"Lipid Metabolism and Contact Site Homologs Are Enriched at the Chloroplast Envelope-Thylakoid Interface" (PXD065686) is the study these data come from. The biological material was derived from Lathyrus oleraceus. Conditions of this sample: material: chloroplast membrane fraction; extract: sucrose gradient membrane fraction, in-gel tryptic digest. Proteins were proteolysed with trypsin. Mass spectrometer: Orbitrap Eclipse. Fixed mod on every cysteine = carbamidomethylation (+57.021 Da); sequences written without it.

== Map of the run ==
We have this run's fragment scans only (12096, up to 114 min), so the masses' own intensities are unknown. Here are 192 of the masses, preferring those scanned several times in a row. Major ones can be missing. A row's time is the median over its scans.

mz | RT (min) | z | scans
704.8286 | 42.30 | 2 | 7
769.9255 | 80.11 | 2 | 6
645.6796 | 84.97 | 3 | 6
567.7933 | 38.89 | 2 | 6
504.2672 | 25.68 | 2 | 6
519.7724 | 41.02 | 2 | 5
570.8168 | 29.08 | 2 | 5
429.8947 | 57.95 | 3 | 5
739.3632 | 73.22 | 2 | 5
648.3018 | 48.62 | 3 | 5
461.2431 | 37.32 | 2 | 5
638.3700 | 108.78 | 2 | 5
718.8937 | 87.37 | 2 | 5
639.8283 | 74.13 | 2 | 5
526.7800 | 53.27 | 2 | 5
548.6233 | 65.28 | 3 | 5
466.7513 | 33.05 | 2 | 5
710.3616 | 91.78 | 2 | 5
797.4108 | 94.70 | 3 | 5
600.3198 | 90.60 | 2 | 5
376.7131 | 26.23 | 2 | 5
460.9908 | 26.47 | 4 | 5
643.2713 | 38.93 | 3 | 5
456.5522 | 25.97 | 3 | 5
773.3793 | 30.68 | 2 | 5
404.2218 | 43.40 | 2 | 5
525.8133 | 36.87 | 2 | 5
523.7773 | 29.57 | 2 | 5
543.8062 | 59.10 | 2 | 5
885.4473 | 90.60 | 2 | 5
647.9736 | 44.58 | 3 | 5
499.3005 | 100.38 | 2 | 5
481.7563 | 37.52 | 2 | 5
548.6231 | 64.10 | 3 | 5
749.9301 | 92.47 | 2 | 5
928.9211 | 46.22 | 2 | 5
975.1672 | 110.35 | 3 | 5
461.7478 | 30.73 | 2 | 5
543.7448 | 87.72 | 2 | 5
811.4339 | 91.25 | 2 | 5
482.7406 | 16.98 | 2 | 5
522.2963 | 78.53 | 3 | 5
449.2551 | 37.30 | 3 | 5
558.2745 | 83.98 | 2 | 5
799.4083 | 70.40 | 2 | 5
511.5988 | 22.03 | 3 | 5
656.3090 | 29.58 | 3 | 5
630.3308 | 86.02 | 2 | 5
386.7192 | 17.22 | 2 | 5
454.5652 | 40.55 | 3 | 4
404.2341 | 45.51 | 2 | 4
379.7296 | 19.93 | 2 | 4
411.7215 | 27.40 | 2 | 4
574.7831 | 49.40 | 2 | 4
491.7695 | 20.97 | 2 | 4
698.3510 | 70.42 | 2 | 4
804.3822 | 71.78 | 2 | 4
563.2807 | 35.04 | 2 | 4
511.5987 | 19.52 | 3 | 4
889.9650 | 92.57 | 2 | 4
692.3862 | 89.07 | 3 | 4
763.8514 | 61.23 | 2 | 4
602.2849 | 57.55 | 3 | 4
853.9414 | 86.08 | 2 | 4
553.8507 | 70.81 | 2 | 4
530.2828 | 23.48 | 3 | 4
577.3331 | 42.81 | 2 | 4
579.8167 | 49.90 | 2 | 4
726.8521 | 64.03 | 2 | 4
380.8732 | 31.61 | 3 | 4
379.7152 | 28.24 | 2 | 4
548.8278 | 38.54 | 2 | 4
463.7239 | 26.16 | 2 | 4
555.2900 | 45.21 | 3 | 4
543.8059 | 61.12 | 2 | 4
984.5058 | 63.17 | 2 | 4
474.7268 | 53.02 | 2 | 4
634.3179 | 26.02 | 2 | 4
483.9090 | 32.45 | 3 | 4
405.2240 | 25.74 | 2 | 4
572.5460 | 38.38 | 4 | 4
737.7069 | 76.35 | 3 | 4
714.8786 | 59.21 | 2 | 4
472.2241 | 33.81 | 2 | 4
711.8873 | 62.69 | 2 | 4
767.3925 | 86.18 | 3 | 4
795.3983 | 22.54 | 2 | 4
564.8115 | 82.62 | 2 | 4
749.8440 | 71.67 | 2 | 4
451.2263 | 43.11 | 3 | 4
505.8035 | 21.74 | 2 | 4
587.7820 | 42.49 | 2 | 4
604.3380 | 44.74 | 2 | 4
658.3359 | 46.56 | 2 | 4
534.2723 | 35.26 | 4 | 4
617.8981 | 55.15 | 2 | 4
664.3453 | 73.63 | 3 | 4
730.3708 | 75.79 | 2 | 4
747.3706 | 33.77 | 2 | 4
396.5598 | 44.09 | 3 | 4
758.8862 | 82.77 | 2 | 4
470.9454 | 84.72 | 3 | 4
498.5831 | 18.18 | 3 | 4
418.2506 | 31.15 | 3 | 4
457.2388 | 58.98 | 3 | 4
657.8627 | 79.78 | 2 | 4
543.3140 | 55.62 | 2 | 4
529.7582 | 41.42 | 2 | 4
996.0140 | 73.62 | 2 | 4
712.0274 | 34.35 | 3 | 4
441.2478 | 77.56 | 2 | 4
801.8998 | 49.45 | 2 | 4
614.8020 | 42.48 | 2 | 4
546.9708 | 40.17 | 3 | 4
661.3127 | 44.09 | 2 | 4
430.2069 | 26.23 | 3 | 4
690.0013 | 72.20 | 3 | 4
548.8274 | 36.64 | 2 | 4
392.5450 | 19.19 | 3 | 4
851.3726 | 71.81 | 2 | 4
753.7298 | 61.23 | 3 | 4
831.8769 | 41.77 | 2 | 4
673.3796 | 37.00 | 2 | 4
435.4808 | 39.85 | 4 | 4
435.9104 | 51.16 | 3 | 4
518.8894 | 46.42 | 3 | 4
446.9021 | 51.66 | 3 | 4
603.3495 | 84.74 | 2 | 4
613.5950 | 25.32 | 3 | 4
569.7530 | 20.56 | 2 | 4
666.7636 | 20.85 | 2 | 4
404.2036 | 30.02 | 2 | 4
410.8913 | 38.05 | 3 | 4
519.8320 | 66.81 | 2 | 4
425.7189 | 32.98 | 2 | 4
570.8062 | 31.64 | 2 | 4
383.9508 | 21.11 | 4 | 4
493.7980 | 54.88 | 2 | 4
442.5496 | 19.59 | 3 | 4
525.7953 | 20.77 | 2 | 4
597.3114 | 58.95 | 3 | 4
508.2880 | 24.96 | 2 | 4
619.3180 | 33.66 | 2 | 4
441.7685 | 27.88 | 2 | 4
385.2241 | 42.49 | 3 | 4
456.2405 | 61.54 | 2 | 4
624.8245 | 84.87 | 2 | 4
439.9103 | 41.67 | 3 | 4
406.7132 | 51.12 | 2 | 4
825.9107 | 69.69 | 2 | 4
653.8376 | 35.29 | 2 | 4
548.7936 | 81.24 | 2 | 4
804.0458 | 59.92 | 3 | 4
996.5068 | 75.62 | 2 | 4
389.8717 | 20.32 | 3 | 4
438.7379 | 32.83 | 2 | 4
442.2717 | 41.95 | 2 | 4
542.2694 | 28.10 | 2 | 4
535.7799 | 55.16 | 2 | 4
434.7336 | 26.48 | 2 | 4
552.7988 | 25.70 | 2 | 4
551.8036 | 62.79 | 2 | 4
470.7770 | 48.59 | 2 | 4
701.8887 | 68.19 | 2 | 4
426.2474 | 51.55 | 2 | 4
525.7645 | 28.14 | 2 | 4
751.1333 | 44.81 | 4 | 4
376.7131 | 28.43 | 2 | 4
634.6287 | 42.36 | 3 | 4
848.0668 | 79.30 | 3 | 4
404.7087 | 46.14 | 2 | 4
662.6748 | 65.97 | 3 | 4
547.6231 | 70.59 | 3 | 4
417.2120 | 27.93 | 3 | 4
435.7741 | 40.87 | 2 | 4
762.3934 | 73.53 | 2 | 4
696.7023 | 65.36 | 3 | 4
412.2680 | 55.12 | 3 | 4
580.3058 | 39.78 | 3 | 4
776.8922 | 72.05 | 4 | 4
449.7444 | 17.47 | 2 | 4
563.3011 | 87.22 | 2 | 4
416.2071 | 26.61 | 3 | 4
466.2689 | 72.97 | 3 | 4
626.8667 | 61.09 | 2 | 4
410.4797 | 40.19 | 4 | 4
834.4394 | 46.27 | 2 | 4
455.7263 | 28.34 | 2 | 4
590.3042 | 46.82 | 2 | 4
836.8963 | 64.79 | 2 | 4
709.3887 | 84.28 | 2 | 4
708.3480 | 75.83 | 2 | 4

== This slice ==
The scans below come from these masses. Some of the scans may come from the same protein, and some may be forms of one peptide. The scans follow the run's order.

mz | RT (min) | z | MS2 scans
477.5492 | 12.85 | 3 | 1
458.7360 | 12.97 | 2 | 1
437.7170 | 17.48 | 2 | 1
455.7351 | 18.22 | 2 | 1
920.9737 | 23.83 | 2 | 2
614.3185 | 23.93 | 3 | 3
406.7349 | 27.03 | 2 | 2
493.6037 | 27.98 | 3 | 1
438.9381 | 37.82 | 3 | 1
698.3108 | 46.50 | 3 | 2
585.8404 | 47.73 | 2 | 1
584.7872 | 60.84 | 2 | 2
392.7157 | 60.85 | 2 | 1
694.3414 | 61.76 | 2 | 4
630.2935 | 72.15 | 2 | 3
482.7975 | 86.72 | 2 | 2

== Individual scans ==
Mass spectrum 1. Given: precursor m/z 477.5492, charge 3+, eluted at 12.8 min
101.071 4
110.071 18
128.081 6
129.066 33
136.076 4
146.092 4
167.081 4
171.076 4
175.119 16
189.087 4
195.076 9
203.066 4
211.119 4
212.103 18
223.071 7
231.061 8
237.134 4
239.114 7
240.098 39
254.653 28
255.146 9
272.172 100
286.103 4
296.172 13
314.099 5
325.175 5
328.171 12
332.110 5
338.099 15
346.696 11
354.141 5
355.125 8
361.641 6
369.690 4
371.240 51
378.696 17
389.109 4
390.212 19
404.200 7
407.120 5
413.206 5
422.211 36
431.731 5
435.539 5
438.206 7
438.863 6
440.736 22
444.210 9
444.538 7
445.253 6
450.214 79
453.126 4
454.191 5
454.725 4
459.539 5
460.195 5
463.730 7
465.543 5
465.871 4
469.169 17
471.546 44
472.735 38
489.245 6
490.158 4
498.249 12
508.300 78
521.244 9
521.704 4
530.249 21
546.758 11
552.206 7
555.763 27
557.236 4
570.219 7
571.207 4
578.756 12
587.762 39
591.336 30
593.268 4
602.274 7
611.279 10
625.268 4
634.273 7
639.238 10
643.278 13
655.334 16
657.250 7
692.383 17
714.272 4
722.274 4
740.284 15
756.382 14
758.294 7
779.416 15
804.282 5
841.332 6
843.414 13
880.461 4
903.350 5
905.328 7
Shortlist: {"QQDDTSTM(ox)HVPR": 0.99}
Assignments: 101.07 -> a1; 110.07 -> imm(H); 171.08 -> int. TS-H2O; 175.12 -> y1; 189.09 -> int. TS; 203.07 -> int. DD-CO; 231.06 -> int. DD; 237.13 -> int. HV; 239.11 -> b2-H2O; 240.10 -> b2-NH3; 254.65 -> y4++; 255.15 -> y2-NH3; 272.17 -> y2; 296.17 -> y5-CH4SO++; 314.10 -> int. DDT-H2O; 328.17 -> y5++; 332.11 -> int. DDT; 346.70 -> y6-CH4SO++; 354.14 -> b3-H2O; 355.13 -> b3-NH3; 369.69 -> y6-H2O++; 371.24 -> y3; 378.70 -> y6++; 390.21 -> y7-CH4SO++; 413.21 -> y7-H2O++; 422.21 -> y7++; 440.74 -> y8-CH4SO++; 463.73 -> y8-H2O++; 469.17 -> b4-H2O; 471.55 -> prec-H2O+++; 472.74 -> y8++; 498.25 -> y9-CH4SO++; 508.30 -> y4; 521.24 -> y9-H2O++; 521.70 -> b9-H2O++; 530.25 -> y9++; 555.76 -> y10-CH4SO++; 570.22 -> b5-H2O; 578.76 -> y10-H2O++; 587.76 -> y10++; 591.34 -> y5-CH4SO; 643.28 -> y11-NH3++; 655.33 -> y5; 657.25 -> b6-H2O; 692.38 -> y6-CH4SO; 756.38 -> y6; 758.29 -> b7-H2O; 779.42 -> y7-CH4SO; 843.41 -> y7; 880.46 -> y8-CH4SO; 905.33 -> b8-H2O

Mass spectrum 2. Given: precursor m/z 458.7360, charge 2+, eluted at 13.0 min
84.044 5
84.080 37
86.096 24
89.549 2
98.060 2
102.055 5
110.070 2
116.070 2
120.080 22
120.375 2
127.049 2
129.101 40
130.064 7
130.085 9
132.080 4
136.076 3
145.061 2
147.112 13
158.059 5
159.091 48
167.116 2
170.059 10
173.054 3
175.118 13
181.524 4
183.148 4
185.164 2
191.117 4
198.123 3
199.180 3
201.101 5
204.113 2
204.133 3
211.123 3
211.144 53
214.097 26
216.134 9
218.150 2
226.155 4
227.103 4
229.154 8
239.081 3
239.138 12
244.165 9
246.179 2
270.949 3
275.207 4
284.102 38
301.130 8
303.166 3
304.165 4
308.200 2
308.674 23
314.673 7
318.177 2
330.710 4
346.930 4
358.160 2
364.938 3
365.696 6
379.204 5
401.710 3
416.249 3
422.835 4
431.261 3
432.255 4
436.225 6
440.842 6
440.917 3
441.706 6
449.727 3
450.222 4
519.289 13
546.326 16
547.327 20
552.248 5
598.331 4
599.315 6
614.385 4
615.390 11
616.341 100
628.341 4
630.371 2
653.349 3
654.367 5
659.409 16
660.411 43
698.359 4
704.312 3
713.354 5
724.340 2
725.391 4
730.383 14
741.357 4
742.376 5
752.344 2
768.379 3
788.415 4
Shortlist: {"WNPSKER": 0.99}
Assignments: 84.04 -> imm(E-H2O); 84.08 -> imm(K-NH3); 102.06 -> imm(E); 159.09 -> imm(W); 175.12 -> y1; 284.10 -> b2-NH3; 301.13 -> b2; 304.17 -> y2; 308.67 -> y5++; 365.70 -> y6++; 432.26 -> y3; 449.73 -> prec-H2O++; 450.22 -> prec-NH3++; 519.29 -> y4; 598.33 -> y5-H2O; 599.32 -> y5-NH3; 616.34 -> y5; 713.35 -> y6-NH3; 724.34 -> b6-H2O; 730.38 -> y6

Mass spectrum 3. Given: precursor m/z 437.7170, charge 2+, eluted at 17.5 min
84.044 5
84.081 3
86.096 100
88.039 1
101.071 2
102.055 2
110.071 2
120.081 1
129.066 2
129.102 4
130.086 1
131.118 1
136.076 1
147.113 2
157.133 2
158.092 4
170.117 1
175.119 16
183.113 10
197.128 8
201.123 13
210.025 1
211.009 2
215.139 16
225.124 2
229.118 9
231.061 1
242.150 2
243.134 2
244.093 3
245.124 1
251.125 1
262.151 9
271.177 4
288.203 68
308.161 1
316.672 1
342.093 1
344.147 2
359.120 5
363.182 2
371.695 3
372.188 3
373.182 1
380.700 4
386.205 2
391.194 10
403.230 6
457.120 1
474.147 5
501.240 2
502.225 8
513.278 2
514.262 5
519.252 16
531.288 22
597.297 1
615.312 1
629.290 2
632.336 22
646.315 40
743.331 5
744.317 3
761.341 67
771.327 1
Shortlist: {"IDDQDIR": 0.99}
Assignments: 84.04 -> imm(Q-NH3); 86.10 -> imm(L/I); 88.04 -> imm(D); 101.07 -> imm(Q); 158.09 -> y1-NH3; 175.12 -> y1; 201.12 -> a2; 229.12 -> b2; 231.06 -> int. DD; 244.09 -> int. DQ; 271.18 -> y2-NH3; 288.20 -> y2; 344.15 -> b3; 359.12 -> int. DDQ; 386.21 -> y3-NH3; 403.23 -> y3; 474.15 -> int. DDQD; 513.28 -> y4-H2O; 514.26 -> y4-NH3; 531.29 -> y4; 629.29 -> y5-NH3; 646.32 -> y5; 743.33 -> y6-H2O; 744.32 -> y6-NH3; 761.34 -> y6

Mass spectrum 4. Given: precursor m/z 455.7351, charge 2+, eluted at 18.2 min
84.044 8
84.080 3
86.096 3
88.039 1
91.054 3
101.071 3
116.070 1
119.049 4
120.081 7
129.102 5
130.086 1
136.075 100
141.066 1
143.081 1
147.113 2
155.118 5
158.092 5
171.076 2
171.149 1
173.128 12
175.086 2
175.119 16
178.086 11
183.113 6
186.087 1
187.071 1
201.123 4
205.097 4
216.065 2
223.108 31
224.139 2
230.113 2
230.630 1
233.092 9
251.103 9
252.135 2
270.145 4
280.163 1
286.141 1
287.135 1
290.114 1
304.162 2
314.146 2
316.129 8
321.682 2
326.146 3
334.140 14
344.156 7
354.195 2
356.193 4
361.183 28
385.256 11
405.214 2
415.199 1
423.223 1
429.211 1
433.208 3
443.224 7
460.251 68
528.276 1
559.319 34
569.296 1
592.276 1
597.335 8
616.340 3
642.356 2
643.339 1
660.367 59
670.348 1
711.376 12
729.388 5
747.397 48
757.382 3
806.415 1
Shortlist: {"YSTVVGER": 0.99}
Assignments: 84.04 -> imm(E-H2O); 136.08 -> imm(Y); 158.09 -> y1-NH3; 173.13 -> int. TV-CO; 175.12 -> y1; 183.11 -> int. TV-H2O; 187.07 -> int. GE; 201.12 -> int. TV; 223.11 -> a2; 230.63 -> y4++; 233.09 -> b2-H2O; 251.10 -> b2; 280.16 -> y5++; 286.14 -> int. VGE; 287.14 -> y2-NH3; 304.16 -> y2; 321.68 -> y6-H2O++; 334.14 -> b3-H2O; 344.16 -> y3-NH3; 361.18 -> y3; 433.21 -> b4-H2O; 443.22 -> y4-NH3; 460.25 -> y4; 559.32 -> y5; 642.36 -> y6-H2O; 643.34 -> y6-NH3; 660.37 -> y6; 729.39 -> y7-H2O; 747.40 -> y7

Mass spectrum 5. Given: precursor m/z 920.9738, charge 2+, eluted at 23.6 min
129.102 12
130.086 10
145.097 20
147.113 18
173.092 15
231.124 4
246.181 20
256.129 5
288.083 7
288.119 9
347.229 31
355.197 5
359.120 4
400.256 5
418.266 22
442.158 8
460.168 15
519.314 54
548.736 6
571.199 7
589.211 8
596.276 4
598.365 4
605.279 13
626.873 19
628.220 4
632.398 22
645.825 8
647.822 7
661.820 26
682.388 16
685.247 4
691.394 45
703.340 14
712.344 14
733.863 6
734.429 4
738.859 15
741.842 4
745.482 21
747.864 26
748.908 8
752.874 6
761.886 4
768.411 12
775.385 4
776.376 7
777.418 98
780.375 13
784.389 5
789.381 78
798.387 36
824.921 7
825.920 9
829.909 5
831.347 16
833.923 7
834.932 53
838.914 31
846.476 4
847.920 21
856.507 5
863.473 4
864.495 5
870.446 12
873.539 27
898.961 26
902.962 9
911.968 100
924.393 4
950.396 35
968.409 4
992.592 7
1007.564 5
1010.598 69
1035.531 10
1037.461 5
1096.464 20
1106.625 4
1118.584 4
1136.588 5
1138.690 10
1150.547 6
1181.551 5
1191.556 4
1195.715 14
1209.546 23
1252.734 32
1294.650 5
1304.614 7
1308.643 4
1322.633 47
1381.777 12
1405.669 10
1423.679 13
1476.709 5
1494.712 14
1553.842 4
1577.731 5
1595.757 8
Shortlist: {"TADGDEGGKHQLITATVK": 0.99}
Assignments: 129.10 -> y1-H2O; 130.09 -> y1-NH3; 145.10 -> a2; 147.11 -> y1; 173.09 -> b2; 246.18 -> y2; 288.08 -> int. DGD; 288.12 -> b3; 347.23 -> y3; 359.12 -> int. ADGD; 400.26 -> y4-H2O; 418.27 -> y4; 442.16 -> b5-H2O; 460.17 -> b5; 519.31 -> y5; 548.74 -> b11++; 571.20 -> b6-H2O; 589.21 -> b6; 596.28 -> b12-H2O++; 598.37 -> y11++; 605.28 -> b12++; 626.87 -> y12++; 628.22 -> b7-H2O; 632.40 -> y6; 661.82 -> b13++; 682.39 -> y13-H2O++; 685.25 -> b8-H2O; 691.39 -> y13++; 703.34 -> b14-H2O++; 712.34 -> b14++; 738.86 -> b15-H2O++; 745.48 -> y7; 747.86 -> b15++; 748.91 -> y14++; 768.41 -> y15-H2O++; 777.42 -> y15++; 789.38 -> b16-H2O++; 798.39 -> b16++; 825.92 -> y16-H2O++; 831.35 -> b9; 834.93 -> y16++; 838.91 -> b17-H2O++; 847.92 -> b17++; 856.51 -> y8-NH3; 870.45 -> y17++; 873.54 -> y8; 911.97 -> prec-H2O++; 950.40 -> b10-H2O; 968.41 -> b10; 992.59 -> y9-H2O; 1010.60 -> y9; 1096.46 -> b11; 1138.69 -> y10; 1181.55 -> a12; 1195.72 -> y11; 1209.55 -> b12; 1252.73 -> y12; 1304.61 -> b13-H2O; 1322.63 -> b13; 1381.78 -> y13; 1405.67 -> b14-H2O; 1423.68 -> b14; 1476.71 -> b15-H2O; 1494.71 -> b15; 1553.84 -> y15; 1595.76 -> b16

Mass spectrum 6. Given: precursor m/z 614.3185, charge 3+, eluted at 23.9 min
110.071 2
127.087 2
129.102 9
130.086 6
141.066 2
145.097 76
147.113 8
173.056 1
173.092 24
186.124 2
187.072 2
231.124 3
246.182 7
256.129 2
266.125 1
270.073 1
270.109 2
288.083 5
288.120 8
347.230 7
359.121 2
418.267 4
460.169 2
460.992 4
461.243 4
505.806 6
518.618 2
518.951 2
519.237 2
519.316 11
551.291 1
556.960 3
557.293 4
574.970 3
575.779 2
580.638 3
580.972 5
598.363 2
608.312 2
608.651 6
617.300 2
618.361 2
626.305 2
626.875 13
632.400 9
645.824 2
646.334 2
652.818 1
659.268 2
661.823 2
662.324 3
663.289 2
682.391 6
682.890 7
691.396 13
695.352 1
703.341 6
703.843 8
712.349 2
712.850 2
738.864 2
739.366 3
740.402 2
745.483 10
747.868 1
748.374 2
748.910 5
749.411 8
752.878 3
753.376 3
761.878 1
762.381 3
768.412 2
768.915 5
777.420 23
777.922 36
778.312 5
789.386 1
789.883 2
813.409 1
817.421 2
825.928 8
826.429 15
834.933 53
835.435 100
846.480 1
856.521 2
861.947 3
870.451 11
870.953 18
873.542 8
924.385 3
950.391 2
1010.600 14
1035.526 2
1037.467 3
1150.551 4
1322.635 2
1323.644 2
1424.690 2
The same neutral mass as scan 5, at another charge and at about the same time. Recurring here: scan 5's y9, y11++, y12++, y13++, y14++, y15++, y16++ and y17++.
Shortlist: {"TADGDEGGKHQLITATVK": 0.99}
Assignments: 110.07 -> imm(H); 129.10 -> y1-H2O; 130.09 -> y1-NH3; 145.10 -> a2; 147.11 -> y1; 173.06 -> int. DG; 173.09 -> b2; 186.12 -> int. GK; 187.07 -> int. AD; 246.18 -> y2; 266.13 -> int. HQ; 270.11 -> b3-H2O; 288.08 -> int. DGD; 288.12 -> b3; 347.23 -> y3; 359.12 -> int. ADGD; 418.27 -> y4; 460.17 -> b5; 505.81 -> y9++; 518.62 -> y15+++; 518.95 -> y15+++ iso1; 519.32 -> y5; 556.96 -> y16+++; 557.29 -> y16+++ iso1; 580.64 -> y17+++; 598.36 -> y11++; 608.31 -> prec-H2O+++; 618.36 -> y12-NH3++; 626.88 -> y12++; 632.40 -> y6; 652.82 -> b13-H2O++; 661.82 -> b13++; 662.32 -> b13++ iso1; 682.39 -> y13-H2O++; 682.89 -> y13-H2O++ iso1; 691.40 -> y13++; 703.34 -> b14-H2O++; 703.84 -> b14-H2O++ iso1; 712.35 -> b14++; 712.85 -> b14++ iso1; 738.86 -> b15-H2O++; 739.37 -> b15-H2O++ iso1; 740.40 -> y14-NH3++; 745.48 -> y7; 747.87 -> b15++; 748.37 -> b15++ iso1; 748.91 -> y14++; 749.41 -> y14++ iso1; 768.41 -> y15-H2O++; 777.42 -> y15++; 777.92 -> y15++ iso1; 789.39 -> b16-H2O++; 789.88 -> b16-NH3++; 825.93 -> y16-H2O++; 826.43 -> y16-H2O++ iso1; 834.93 -> y16++; 835.44 -> y16++ iso1; 856.52 -> y8-NH3; 861.95 -> y17-NH3++; 870.45 -> y17++; 870.95 -> y17++ iso1; 873.54 -> y8; 950.39 -> b10-H2O; 1010.60 -> y9; 1322.64 -> b13; 1323.64 -> b13 iso1

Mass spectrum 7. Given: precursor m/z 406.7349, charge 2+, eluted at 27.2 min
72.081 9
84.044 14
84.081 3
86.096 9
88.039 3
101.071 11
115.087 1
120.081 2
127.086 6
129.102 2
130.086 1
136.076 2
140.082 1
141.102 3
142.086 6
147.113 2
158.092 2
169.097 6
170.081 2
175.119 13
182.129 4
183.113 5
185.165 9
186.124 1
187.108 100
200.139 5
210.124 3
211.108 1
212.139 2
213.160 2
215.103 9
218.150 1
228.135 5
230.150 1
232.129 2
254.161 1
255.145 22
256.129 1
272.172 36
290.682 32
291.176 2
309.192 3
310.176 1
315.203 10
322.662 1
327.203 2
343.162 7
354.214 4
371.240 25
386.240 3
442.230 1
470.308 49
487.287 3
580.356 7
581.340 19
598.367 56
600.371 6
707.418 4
Shortlist: {"DVQVVPR": 0.99}
Assignments: 72.08 -> imm(V); 84.04 -> imm(Q-NH3); 88.04 -> a1; 101.07 -> imm(Q); 158.09 -> y1-NH3; 175.12 -> y1; 187.11 -> a2; 200.14 -> int. VQ-CO; 215.10 -> b2; 228.14 -> int. VQ; 254.16 -> y2-H2O; 255.15 -> y2-NH3; 272.17 -> y2; 291.18 -> y5-NH3++; 327.20 -> int. VQV; 343.16 -> b3; 354.21 -> y3-NH3; 371.24 -> y3; 442.23 -> b4; 470.31 -> y4; 581.34 -> y5-NH3; 598.37 -> y5
Apparently also in the isolation window: VIITAPAK [z=2] - 147.11 -> y1; 213.16 -> b2; 218.15 -> y2; 315.20 -> y3; 386.24 -> y4; 487.29 -> y5; 600.37 -> y6

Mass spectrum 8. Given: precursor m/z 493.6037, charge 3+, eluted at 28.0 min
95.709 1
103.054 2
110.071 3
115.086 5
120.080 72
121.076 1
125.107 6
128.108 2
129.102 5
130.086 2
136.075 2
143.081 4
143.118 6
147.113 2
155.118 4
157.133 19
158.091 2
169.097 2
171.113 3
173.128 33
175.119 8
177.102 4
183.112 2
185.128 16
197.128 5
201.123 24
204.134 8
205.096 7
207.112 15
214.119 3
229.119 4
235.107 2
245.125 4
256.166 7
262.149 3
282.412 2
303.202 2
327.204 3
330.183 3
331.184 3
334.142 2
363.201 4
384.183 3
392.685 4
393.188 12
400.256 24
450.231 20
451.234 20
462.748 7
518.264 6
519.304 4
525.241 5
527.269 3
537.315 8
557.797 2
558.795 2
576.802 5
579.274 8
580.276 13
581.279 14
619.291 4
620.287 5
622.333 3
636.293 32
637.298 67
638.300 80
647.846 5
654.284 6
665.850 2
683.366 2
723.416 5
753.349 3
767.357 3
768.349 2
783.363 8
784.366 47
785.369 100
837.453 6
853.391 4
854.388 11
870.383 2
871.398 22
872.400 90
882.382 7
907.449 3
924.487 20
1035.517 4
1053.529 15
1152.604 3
Shortlist: {"LAAAVESNSVHPVGK": 0.99}
Assignments: 110.07 -> imm(H); 129.10 -> y1-H2O; 130.09 -> y1-NH3; 147.11 -> y1; 157.13 -> a2; 185.13 -> b2; 204.13 -> y2; 256.17 -> b3; 303.20 -> y3; 327.20 -> b4; 400.26 -> y4; 462.75 -> y9++; 518.26 -> y10-H2O++; 527.27 -> y10++; 537.32 -> y5; 576.80 -> y11++; 647.85 -> y13++; 683.37 -> y14++; 723.42 -> y7; 837.45 -> y8; 924.49 -> y9; 1035.52 -> y10-H2O; 1053.53 -> y10; 1152.60 -> y11
Apparently also in the isolation window: LSFGESTSR [z=2] - 175.12 -> y1; 201.12 -> b2; 262.15 -> y2; 363.20 -> y3; 450.23 -> y4; 579.27 -> y5; 636.29 -> y6; 783.36 -> y7

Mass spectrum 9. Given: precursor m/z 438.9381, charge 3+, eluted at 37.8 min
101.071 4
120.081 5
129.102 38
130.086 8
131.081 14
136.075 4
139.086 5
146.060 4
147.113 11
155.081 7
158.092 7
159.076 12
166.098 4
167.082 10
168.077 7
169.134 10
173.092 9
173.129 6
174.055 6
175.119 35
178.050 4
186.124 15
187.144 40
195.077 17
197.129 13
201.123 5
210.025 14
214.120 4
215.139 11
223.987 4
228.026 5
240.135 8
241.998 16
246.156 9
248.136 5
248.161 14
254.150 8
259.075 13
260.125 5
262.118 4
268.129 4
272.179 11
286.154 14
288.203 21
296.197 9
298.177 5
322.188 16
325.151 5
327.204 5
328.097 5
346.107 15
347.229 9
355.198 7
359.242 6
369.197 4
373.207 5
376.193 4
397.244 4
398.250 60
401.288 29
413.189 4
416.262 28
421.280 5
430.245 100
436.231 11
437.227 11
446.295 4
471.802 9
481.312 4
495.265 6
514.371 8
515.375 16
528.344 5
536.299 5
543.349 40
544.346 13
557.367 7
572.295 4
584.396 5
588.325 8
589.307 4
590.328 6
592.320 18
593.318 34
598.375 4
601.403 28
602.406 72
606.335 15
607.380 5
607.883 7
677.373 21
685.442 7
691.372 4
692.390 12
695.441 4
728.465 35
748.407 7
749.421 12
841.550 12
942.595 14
Shortlist: {"TGTLTIGKPVVTK": 0.99}
Assignments: 129.10 -> y1-H2O; 130.09 -> y1-NH3; 131.08 -> a2; 147.11 -> y1; 159.08 -> b2; 215.14 -> y4-NH3++; 248.16 -> y2; 260.13 -> b3; 272.18 -> y5++; 347.23 -> y3; 355.20 -> b4-H2O; 373.21 -> b4; 421.28 -> y8++; 446.30 -> y4; 471.80 -> y9++; 528.34 -> y10++; 543.35 -> y5; 598.38 -> y12-H2O++; 607.38 -> y12++; 607.88 -> y12++ iso1; 728.47 -> y7; 841.55 -> y8; 942.60 -> y9

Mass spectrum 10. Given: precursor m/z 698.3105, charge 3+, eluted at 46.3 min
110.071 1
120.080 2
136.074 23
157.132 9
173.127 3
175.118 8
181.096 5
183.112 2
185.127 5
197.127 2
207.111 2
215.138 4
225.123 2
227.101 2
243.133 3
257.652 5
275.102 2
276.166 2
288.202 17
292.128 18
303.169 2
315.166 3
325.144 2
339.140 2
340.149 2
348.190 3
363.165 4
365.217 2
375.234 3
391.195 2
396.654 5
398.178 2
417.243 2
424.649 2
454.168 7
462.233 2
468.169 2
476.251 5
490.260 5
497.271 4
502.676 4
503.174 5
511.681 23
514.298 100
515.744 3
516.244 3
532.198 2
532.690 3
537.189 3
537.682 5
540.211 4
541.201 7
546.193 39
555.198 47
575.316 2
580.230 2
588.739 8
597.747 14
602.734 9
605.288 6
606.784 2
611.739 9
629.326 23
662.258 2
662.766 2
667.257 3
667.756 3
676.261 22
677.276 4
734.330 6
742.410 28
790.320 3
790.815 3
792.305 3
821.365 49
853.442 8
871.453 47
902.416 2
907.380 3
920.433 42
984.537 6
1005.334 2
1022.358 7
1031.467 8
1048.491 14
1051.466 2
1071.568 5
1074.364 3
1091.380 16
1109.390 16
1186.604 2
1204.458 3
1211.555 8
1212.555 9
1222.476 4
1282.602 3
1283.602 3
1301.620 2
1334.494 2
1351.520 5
Shortlist: {"SSNHNHDDDSIEIDPELR": 0.99}
Assignments: 110.07 -> imm(H); 175.12 -> y1; 215.14 -> int. IE-CO; 225.12 -> int. IE-H2O; 227.10 -> int. PE; 243.13 -> int. IE; 257.65 -> y4++; 288.20 -> y2; 315.17 -> y5++; 339.14 -> b6++; 396.65 -> b7++; 417.24 -> y3; 454.17 -> b8++; 497.27 -> y4-NH3; 502.68 -> b9-H2O++; 503.17 -> b9-NH3++; 511.68 -> b9++; 514.30 -> y4; 540.21 -> b5; 546.19 -> b10-H2O++; 555.20 -> b10++; 602.73 -> b11-H2O++; 611.74 -> b11++; 629.33 -> y5; 667.26 -> b12-H2O++; 667.76 -> b12-H2O++ iso1; 676.26 -> b12++; 677.28 -> b6; 742.41 -> y6; 790.32 -> b14++; 790.82 -> b14++ iso1; 792.31 -> b7; 853.44 -> y7-H2O; 871.45 -> y7; 984.54 -> y8; 1005.33 -> b9-NH3; 1022.36 -> b9; 1071.57 -> y9; 1091.38 -> b10-H2O; 1109.39 -> b10; 1186.60 -> y10; 1204.46 -> b11-H2O; 1222.48 -> b11; 1283.60 -> y11-H2O; 1301.62 -> y11; 1334.49 -> b12-NH3; 1351.52 -> b12
Apparently also in the isolation window: LAYQVSEDDVTR [z=2] - 185.13 -> b2; 276.17 -> y2; 348.19 -> b3; 375.23 -> y3; 476.25 -> b4; 490.26 -> y4; 575.32 -> b5; 605.29 -> y5; 734.33 -> y6; 821.37 -> y7; 920.43 -> y8; 1048.49 -> y9; 1211.56 -> y10

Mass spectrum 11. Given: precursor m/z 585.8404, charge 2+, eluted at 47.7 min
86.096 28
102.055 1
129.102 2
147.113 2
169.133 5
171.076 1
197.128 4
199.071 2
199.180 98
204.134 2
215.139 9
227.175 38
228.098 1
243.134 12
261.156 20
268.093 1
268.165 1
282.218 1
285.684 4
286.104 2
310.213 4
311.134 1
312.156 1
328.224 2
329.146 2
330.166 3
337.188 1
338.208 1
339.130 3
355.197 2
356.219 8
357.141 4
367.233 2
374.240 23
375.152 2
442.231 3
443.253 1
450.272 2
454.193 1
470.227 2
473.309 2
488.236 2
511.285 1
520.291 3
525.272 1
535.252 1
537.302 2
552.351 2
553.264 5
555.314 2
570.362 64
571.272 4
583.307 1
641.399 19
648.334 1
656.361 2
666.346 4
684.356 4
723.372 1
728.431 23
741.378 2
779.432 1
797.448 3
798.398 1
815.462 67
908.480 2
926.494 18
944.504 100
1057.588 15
Shortlist: {"ILESSAPVIGGK": 0.99}
Assignments: 86.10 -> imm(L/I); 102.06 -> imm(E); 129.10 -> y1-H2O; 147.11 -> y1; 169.13 -> int. PV-CO; 197.13 -> int. PV; 199.18 -> a2; 204.13 -> y2; 215.14 -> int. LE-CO; 227.18 -> b2; 243.13 -> int. LE; 261.16 -> y3; 268.17 -> int. APV; 285.68 -> y6++; 310.21 -> int. PVI; 312.16 -> int. LES-H2O; 328.22 -> a3; 330.17 -> int. LES; 338.21 -> b3-H2O; 355.20 -> int. SAPV; 356.22 -> b3; 367.23 -> int. PVIG; 374.24 -> y4; 375.15 -> int. ESSA; 443.25 -> b4; 473.31 -> y5; 520.29 -> y11-H2O++; 570.36 -> y6; 583.31 -> b6-H2O; 641.40 -> y7; 728.43 -> y8; 779.43 -> b8-H2O; 797.45 -> b8; 815.46 -> y9; 926.49 -> y10-H2O; 944.50 -> y10; 1057.59 -> y11

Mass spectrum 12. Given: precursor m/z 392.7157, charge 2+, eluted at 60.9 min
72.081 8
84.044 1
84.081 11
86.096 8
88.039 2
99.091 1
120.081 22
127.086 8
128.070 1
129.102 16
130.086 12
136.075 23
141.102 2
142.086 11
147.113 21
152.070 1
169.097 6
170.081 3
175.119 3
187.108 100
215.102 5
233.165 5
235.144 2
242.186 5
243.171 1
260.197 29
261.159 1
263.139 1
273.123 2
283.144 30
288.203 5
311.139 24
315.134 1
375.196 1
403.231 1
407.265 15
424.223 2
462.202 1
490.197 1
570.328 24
Shortlist: not identified

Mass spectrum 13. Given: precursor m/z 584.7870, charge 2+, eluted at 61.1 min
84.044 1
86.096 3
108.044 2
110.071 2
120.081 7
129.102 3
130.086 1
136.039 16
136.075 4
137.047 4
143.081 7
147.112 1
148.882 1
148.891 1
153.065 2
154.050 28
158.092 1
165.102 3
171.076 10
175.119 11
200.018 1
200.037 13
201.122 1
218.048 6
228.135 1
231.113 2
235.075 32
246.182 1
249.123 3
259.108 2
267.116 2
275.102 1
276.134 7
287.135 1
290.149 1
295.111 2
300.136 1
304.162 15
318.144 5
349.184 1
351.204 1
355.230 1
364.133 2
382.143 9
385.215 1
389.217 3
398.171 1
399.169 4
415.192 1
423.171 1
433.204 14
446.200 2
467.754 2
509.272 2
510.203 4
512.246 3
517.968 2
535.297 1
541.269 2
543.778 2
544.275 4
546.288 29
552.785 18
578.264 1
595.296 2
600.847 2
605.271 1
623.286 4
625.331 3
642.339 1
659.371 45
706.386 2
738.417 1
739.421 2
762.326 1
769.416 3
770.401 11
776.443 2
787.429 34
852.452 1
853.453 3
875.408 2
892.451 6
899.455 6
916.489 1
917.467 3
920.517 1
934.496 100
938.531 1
Shortlist: {"SM(ox)FQLLEER": 0.99}
Assignments: 84.04 -> imm(E-H2O); 86.10 -> imm(L/I); 120.08 -> imm(F); 158.09 -> y1-NH3; 171.08 -> b2-CH4SO; 175.12 -> y1; 235.08 -> b2; 267.12 -> int. M(ox)F-CO; 276.13 -> int. FQ; 287.14 -> y2-NH3; 295.11 -> int. M(ox)F; 304.16 -> y2; 318.14 -> b3-CH4SO; 364.13 -> b3-H2O; 382.14 -> b3; 385.22 -> y6-H2O++; 389.22 -> int. FQL; 415.19 -> y3-H2O; 423.17 -> int. M(ox)FQ; 433.20 -> y3; 446.20 -> b4-CH4SO; 467.75 -> y7++; 509.27 -> y8-CH4SO++; 510.20 -> b4; 541.27 -> y8++; 546.29 -> y4; 552.79 -> prec-CH4SO++; 605.27 -> b5-H2O; 623.29 -> b5; 642.34 -> y5-NH3; 659.37 -> y5; 769.42 -> y6-H2O; 770.40 -> y6-NH3; 787.43 -> y6; 916.49 -> y7-H2O; 917.47 -> y7-NH3; 934.50 -> y7

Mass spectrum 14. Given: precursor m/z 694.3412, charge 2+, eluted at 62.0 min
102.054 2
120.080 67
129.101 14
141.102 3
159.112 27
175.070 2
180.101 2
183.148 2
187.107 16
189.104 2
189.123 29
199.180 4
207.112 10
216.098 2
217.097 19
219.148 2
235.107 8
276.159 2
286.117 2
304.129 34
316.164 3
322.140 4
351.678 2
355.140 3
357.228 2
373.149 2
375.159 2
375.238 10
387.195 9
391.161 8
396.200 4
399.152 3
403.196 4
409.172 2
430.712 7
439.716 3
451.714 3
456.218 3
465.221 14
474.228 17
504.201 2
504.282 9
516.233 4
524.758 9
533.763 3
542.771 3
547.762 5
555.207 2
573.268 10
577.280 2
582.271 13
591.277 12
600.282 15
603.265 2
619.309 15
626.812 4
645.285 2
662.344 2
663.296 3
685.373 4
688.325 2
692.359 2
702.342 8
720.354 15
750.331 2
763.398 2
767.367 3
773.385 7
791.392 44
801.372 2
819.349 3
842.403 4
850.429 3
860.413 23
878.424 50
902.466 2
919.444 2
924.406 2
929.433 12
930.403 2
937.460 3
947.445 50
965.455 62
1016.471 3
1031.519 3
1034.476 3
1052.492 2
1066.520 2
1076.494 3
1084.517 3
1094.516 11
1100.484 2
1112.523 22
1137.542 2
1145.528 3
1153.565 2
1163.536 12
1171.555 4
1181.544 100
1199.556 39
Shortlist: {"KFVEDTASSFSVA": 0.85, "KVFEDTASSFSVA": 0.15}
The peaks leave doubt about the order of one residue pair.
Assignments, assuming the first: 102.05 -> imm(E); 120.08 -> imm(F); 159.11 -> int. SV-CO; 175.07 -> int. SS; 187.11 -> int. SV; 189.12 -> y2; 207.11 -> int. SF-CO; 217.10 -> int. SF-H2O; 235.11 -> int. SF; 276.16 -> y3; 304.13 -> int. SSF-H2O; 322.14 -> int. SSF; 351.68 -> b6-H2O++; 357.23 -> b3-H2O; 375.24 -> b3; 387.20 -> b7-H2O++; 396.20 -> b7++; 409.17 -> int. SSFS; 430.71 -> b8-H2O++; 439.72 -> b8++; 474.23 -> b9-H2O++; 504.28 -> b4; 547.76 -> b10-H2O++; 591.28 -> b11-H2O++; 600.28 -> b11++; 619.31 -> b5; 692.36 -> a6; 702.34 -> b6-H2O; 720.35 -> b6; 763.40 -> a7; 773.39 -> b7-H2O; 791.39 -> b7; 850.43 -> a8; 860.41 -> b8-H2O; 878.42 -> b8; 937.46 -> a9; 947.45 -> b9-H2O; 965.46 -> b9; 1094.52 -> b10-H2O; 1112.52 -> b10; 1171.56 -> a11; 1181.54 -> b11-H2O; 1199.56 -> b11

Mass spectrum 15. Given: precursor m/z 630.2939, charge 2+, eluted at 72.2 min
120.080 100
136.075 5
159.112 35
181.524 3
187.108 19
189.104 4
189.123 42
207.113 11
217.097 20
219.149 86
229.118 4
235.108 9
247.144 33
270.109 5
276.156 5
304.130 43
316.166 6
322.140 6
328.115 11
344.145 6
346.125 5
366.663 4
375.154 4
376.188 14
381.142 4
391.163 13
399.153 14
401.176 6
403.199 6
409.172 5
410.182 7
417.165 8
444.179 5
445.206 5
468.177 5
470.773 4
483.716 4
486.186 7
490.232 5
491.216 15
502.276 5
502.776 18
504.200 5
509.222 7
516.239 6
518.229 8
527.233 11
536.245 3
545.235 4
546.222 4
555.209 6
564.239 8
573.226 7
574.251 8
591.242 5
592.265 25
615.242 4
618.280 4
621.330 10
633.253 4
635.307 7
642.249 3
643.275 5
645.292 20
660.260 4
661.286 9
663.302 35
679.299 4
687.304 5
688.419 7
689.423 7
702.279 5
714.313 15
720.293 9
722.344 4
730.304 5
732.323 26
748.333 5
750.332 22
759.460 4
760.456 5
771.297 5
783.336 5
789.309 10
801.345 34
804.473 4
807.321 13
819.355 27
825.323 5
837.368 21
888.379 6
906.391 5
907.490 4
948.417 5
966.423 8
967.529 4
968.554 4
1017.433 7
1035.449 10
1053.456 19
Relative to scan 14, this peptide measures about 128.09 Da lighter. Recurring here: that scan's y2 and y3. Shifted by that mass: that scan's b3 to 247.14 (b2 here), b4 to 376.19 (b3 here), b5 to 491.22 (b4 here), b6 to 592.27 (b5 here), b7 to 663.30 (b6 here).
Shortlist: {"FVEDTASSFSVA": 0.99}
Assignments: 120.08 -> imm(F); 159.11 -> int. SV-CO; 187.11 -> int. SV; 189.12 -> y2; 207.11 -> int. SF-CO; 217.10 -> int. SF-H2O; 219.15 -> a2; 229.12 -> int. VE; 235.11 -> int. SF; 247.14 -> b2; 276.16 -> y3; 304.13 -> int. SSF-H2O; 322.14 -> int. SSF; 328.12 -> int. EDT-H2O; 344.15 -> int. VED; 346.13 -> int. EDT; 375.15 -> int. DTAS; 376.19 -> b3; 409.17 -> int. SSFS; 417.17 -> int. EDTA; 491.22 -> b4; 574.25 -> b5-H2O; 592.27 -> b5; 635.31 -> a6; 645.29 -> b6-H2O; 663.30 -> b6; 732.32 -> b7-H2O; 750.33 -> b7; 819.36 -> b8-H2O; 837.37 -> b8; 966.42 -> b9-H2O; 1053.46 -> b10-H2O

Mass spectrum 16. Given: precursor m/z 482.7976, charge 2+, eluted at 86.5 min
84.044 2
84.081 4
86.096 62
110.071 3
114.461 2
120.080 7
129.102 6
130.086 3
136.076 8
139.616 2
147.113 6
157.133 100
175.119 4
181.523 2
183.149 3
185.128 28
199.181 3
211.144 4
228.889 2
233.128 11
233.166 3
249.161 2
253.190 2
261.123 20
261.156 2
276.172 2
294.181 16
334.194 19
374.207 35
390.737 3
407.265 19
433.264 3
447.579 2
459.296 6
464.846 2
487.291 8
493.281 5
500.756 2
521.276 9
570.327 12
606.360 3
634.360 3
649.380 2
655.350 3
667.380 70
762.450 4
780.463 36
Shortlist: {"AILPYLFK": 0.99}
Assignments: 84.08 -> imm(K-NH3); 86.10 -> imm(L/I); 120.08 -> imm(F); 129.10 -> y1-H2O; 130.09 -> y1-NH3; 136.08 -> imm(Y); 147.11 -> y1; 157.13 -> a2; 183.15 -> int. LP-CO; 185.13 -> b2; 211.14 -> int. LP; 233.13 -> int. PY-CO; 261.12 -> int. PY; 276.17 -> y2-H2O; 294.18 -> y2; 334.19 -> y5++; 374.21 -> int. LPY; 390.74 -> y6++; 407.27 -> y3; 487.29 -> int. ILPY; 521.28 -> int. PYLF; 570.33 -> y4; 667.38 -> y5; 780.46 -> y6

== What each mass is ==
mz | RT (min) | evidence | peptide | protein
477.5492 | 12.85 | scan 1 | QQDDTSTM(ox)HVPR | Uncharacterized protein (A0A9D4VXI3)
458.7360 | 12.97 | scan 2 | WNPSKER | PSBP
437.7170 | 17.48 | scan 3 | IDDQDIR | ABC transporter B member 25 (A0A9D4Y885)
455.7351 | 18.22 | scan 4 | YSTVVGER | ABC transporter B member 25 (A0A9D4Y885)
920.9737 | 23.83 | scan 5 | TADGDEGGKHQLITATVK | PSBP
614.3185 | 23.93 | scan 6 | TADGDEGGKHQLITATVK | PSBP
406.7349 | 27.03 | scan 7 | DVQVVPR | YdbS-like PH domain-containing protein (A0A9D4YDE2)
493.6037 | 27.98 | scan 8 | LAAAVESNSVHPVGK | Polyamine N-acetyltransferase 1 (A0A9D4VMG0)
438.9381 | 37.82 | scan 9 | TGTLTIGKPVVTK | Polyamine N-acetyltransferase 1 (A0A9D4VMG0)
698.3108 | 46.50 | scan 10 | SSNHNHDDDSIEIDPELR | Uncharacterized protein (A0A9D4VXI3)
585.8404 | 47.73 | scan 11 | ILESSAPVIGGK | PSBP
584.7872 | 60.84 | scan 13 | SM(ox)FQLLEER | ABC transporter B member 25 (A0A9D4Y885)
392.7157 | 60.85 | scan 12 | unknown | -
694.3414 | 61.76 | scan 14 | KFVEDTASSFSVA | PSBP
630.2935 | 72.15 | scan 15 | FVEDTASSFSVA | PSBP
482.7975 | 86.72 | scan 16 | AILPYLFK | GST N-terminal domain-containing protein (A0A9D5B978)

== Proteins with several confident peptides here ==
- Scans 1 and 10: 2 peptides of Uncharacterized protein (KIW84_076220, A0A9D4VXI3). These scans cover residues 34-45 and 48-65 of its 135 residues.
- Scans 2, 5, 6, 11, 14 and 15: 5 peptides of Oxygen-evolving enhancer protein 2, chloroplastic (PSBP, P16059). These scans cover residues 107-113, 186-197, 208-225 and 247-259 of its 259 residues.
- Scans 3, 4 and 13: 3 peptides of ABC transporter B member 25 (KIW84_021583, A0A9D4Y885). These scans cover residues 455-463, 541-547 and 608-615 of its 732 residues.
- Scans 8 and 9: 2 peptides of Polyamine N-acetyltransferase 1 (KIW84_072501, A0A9D4VMG0). These scans cover residues 587-599 and 627-641 of its 941 residues.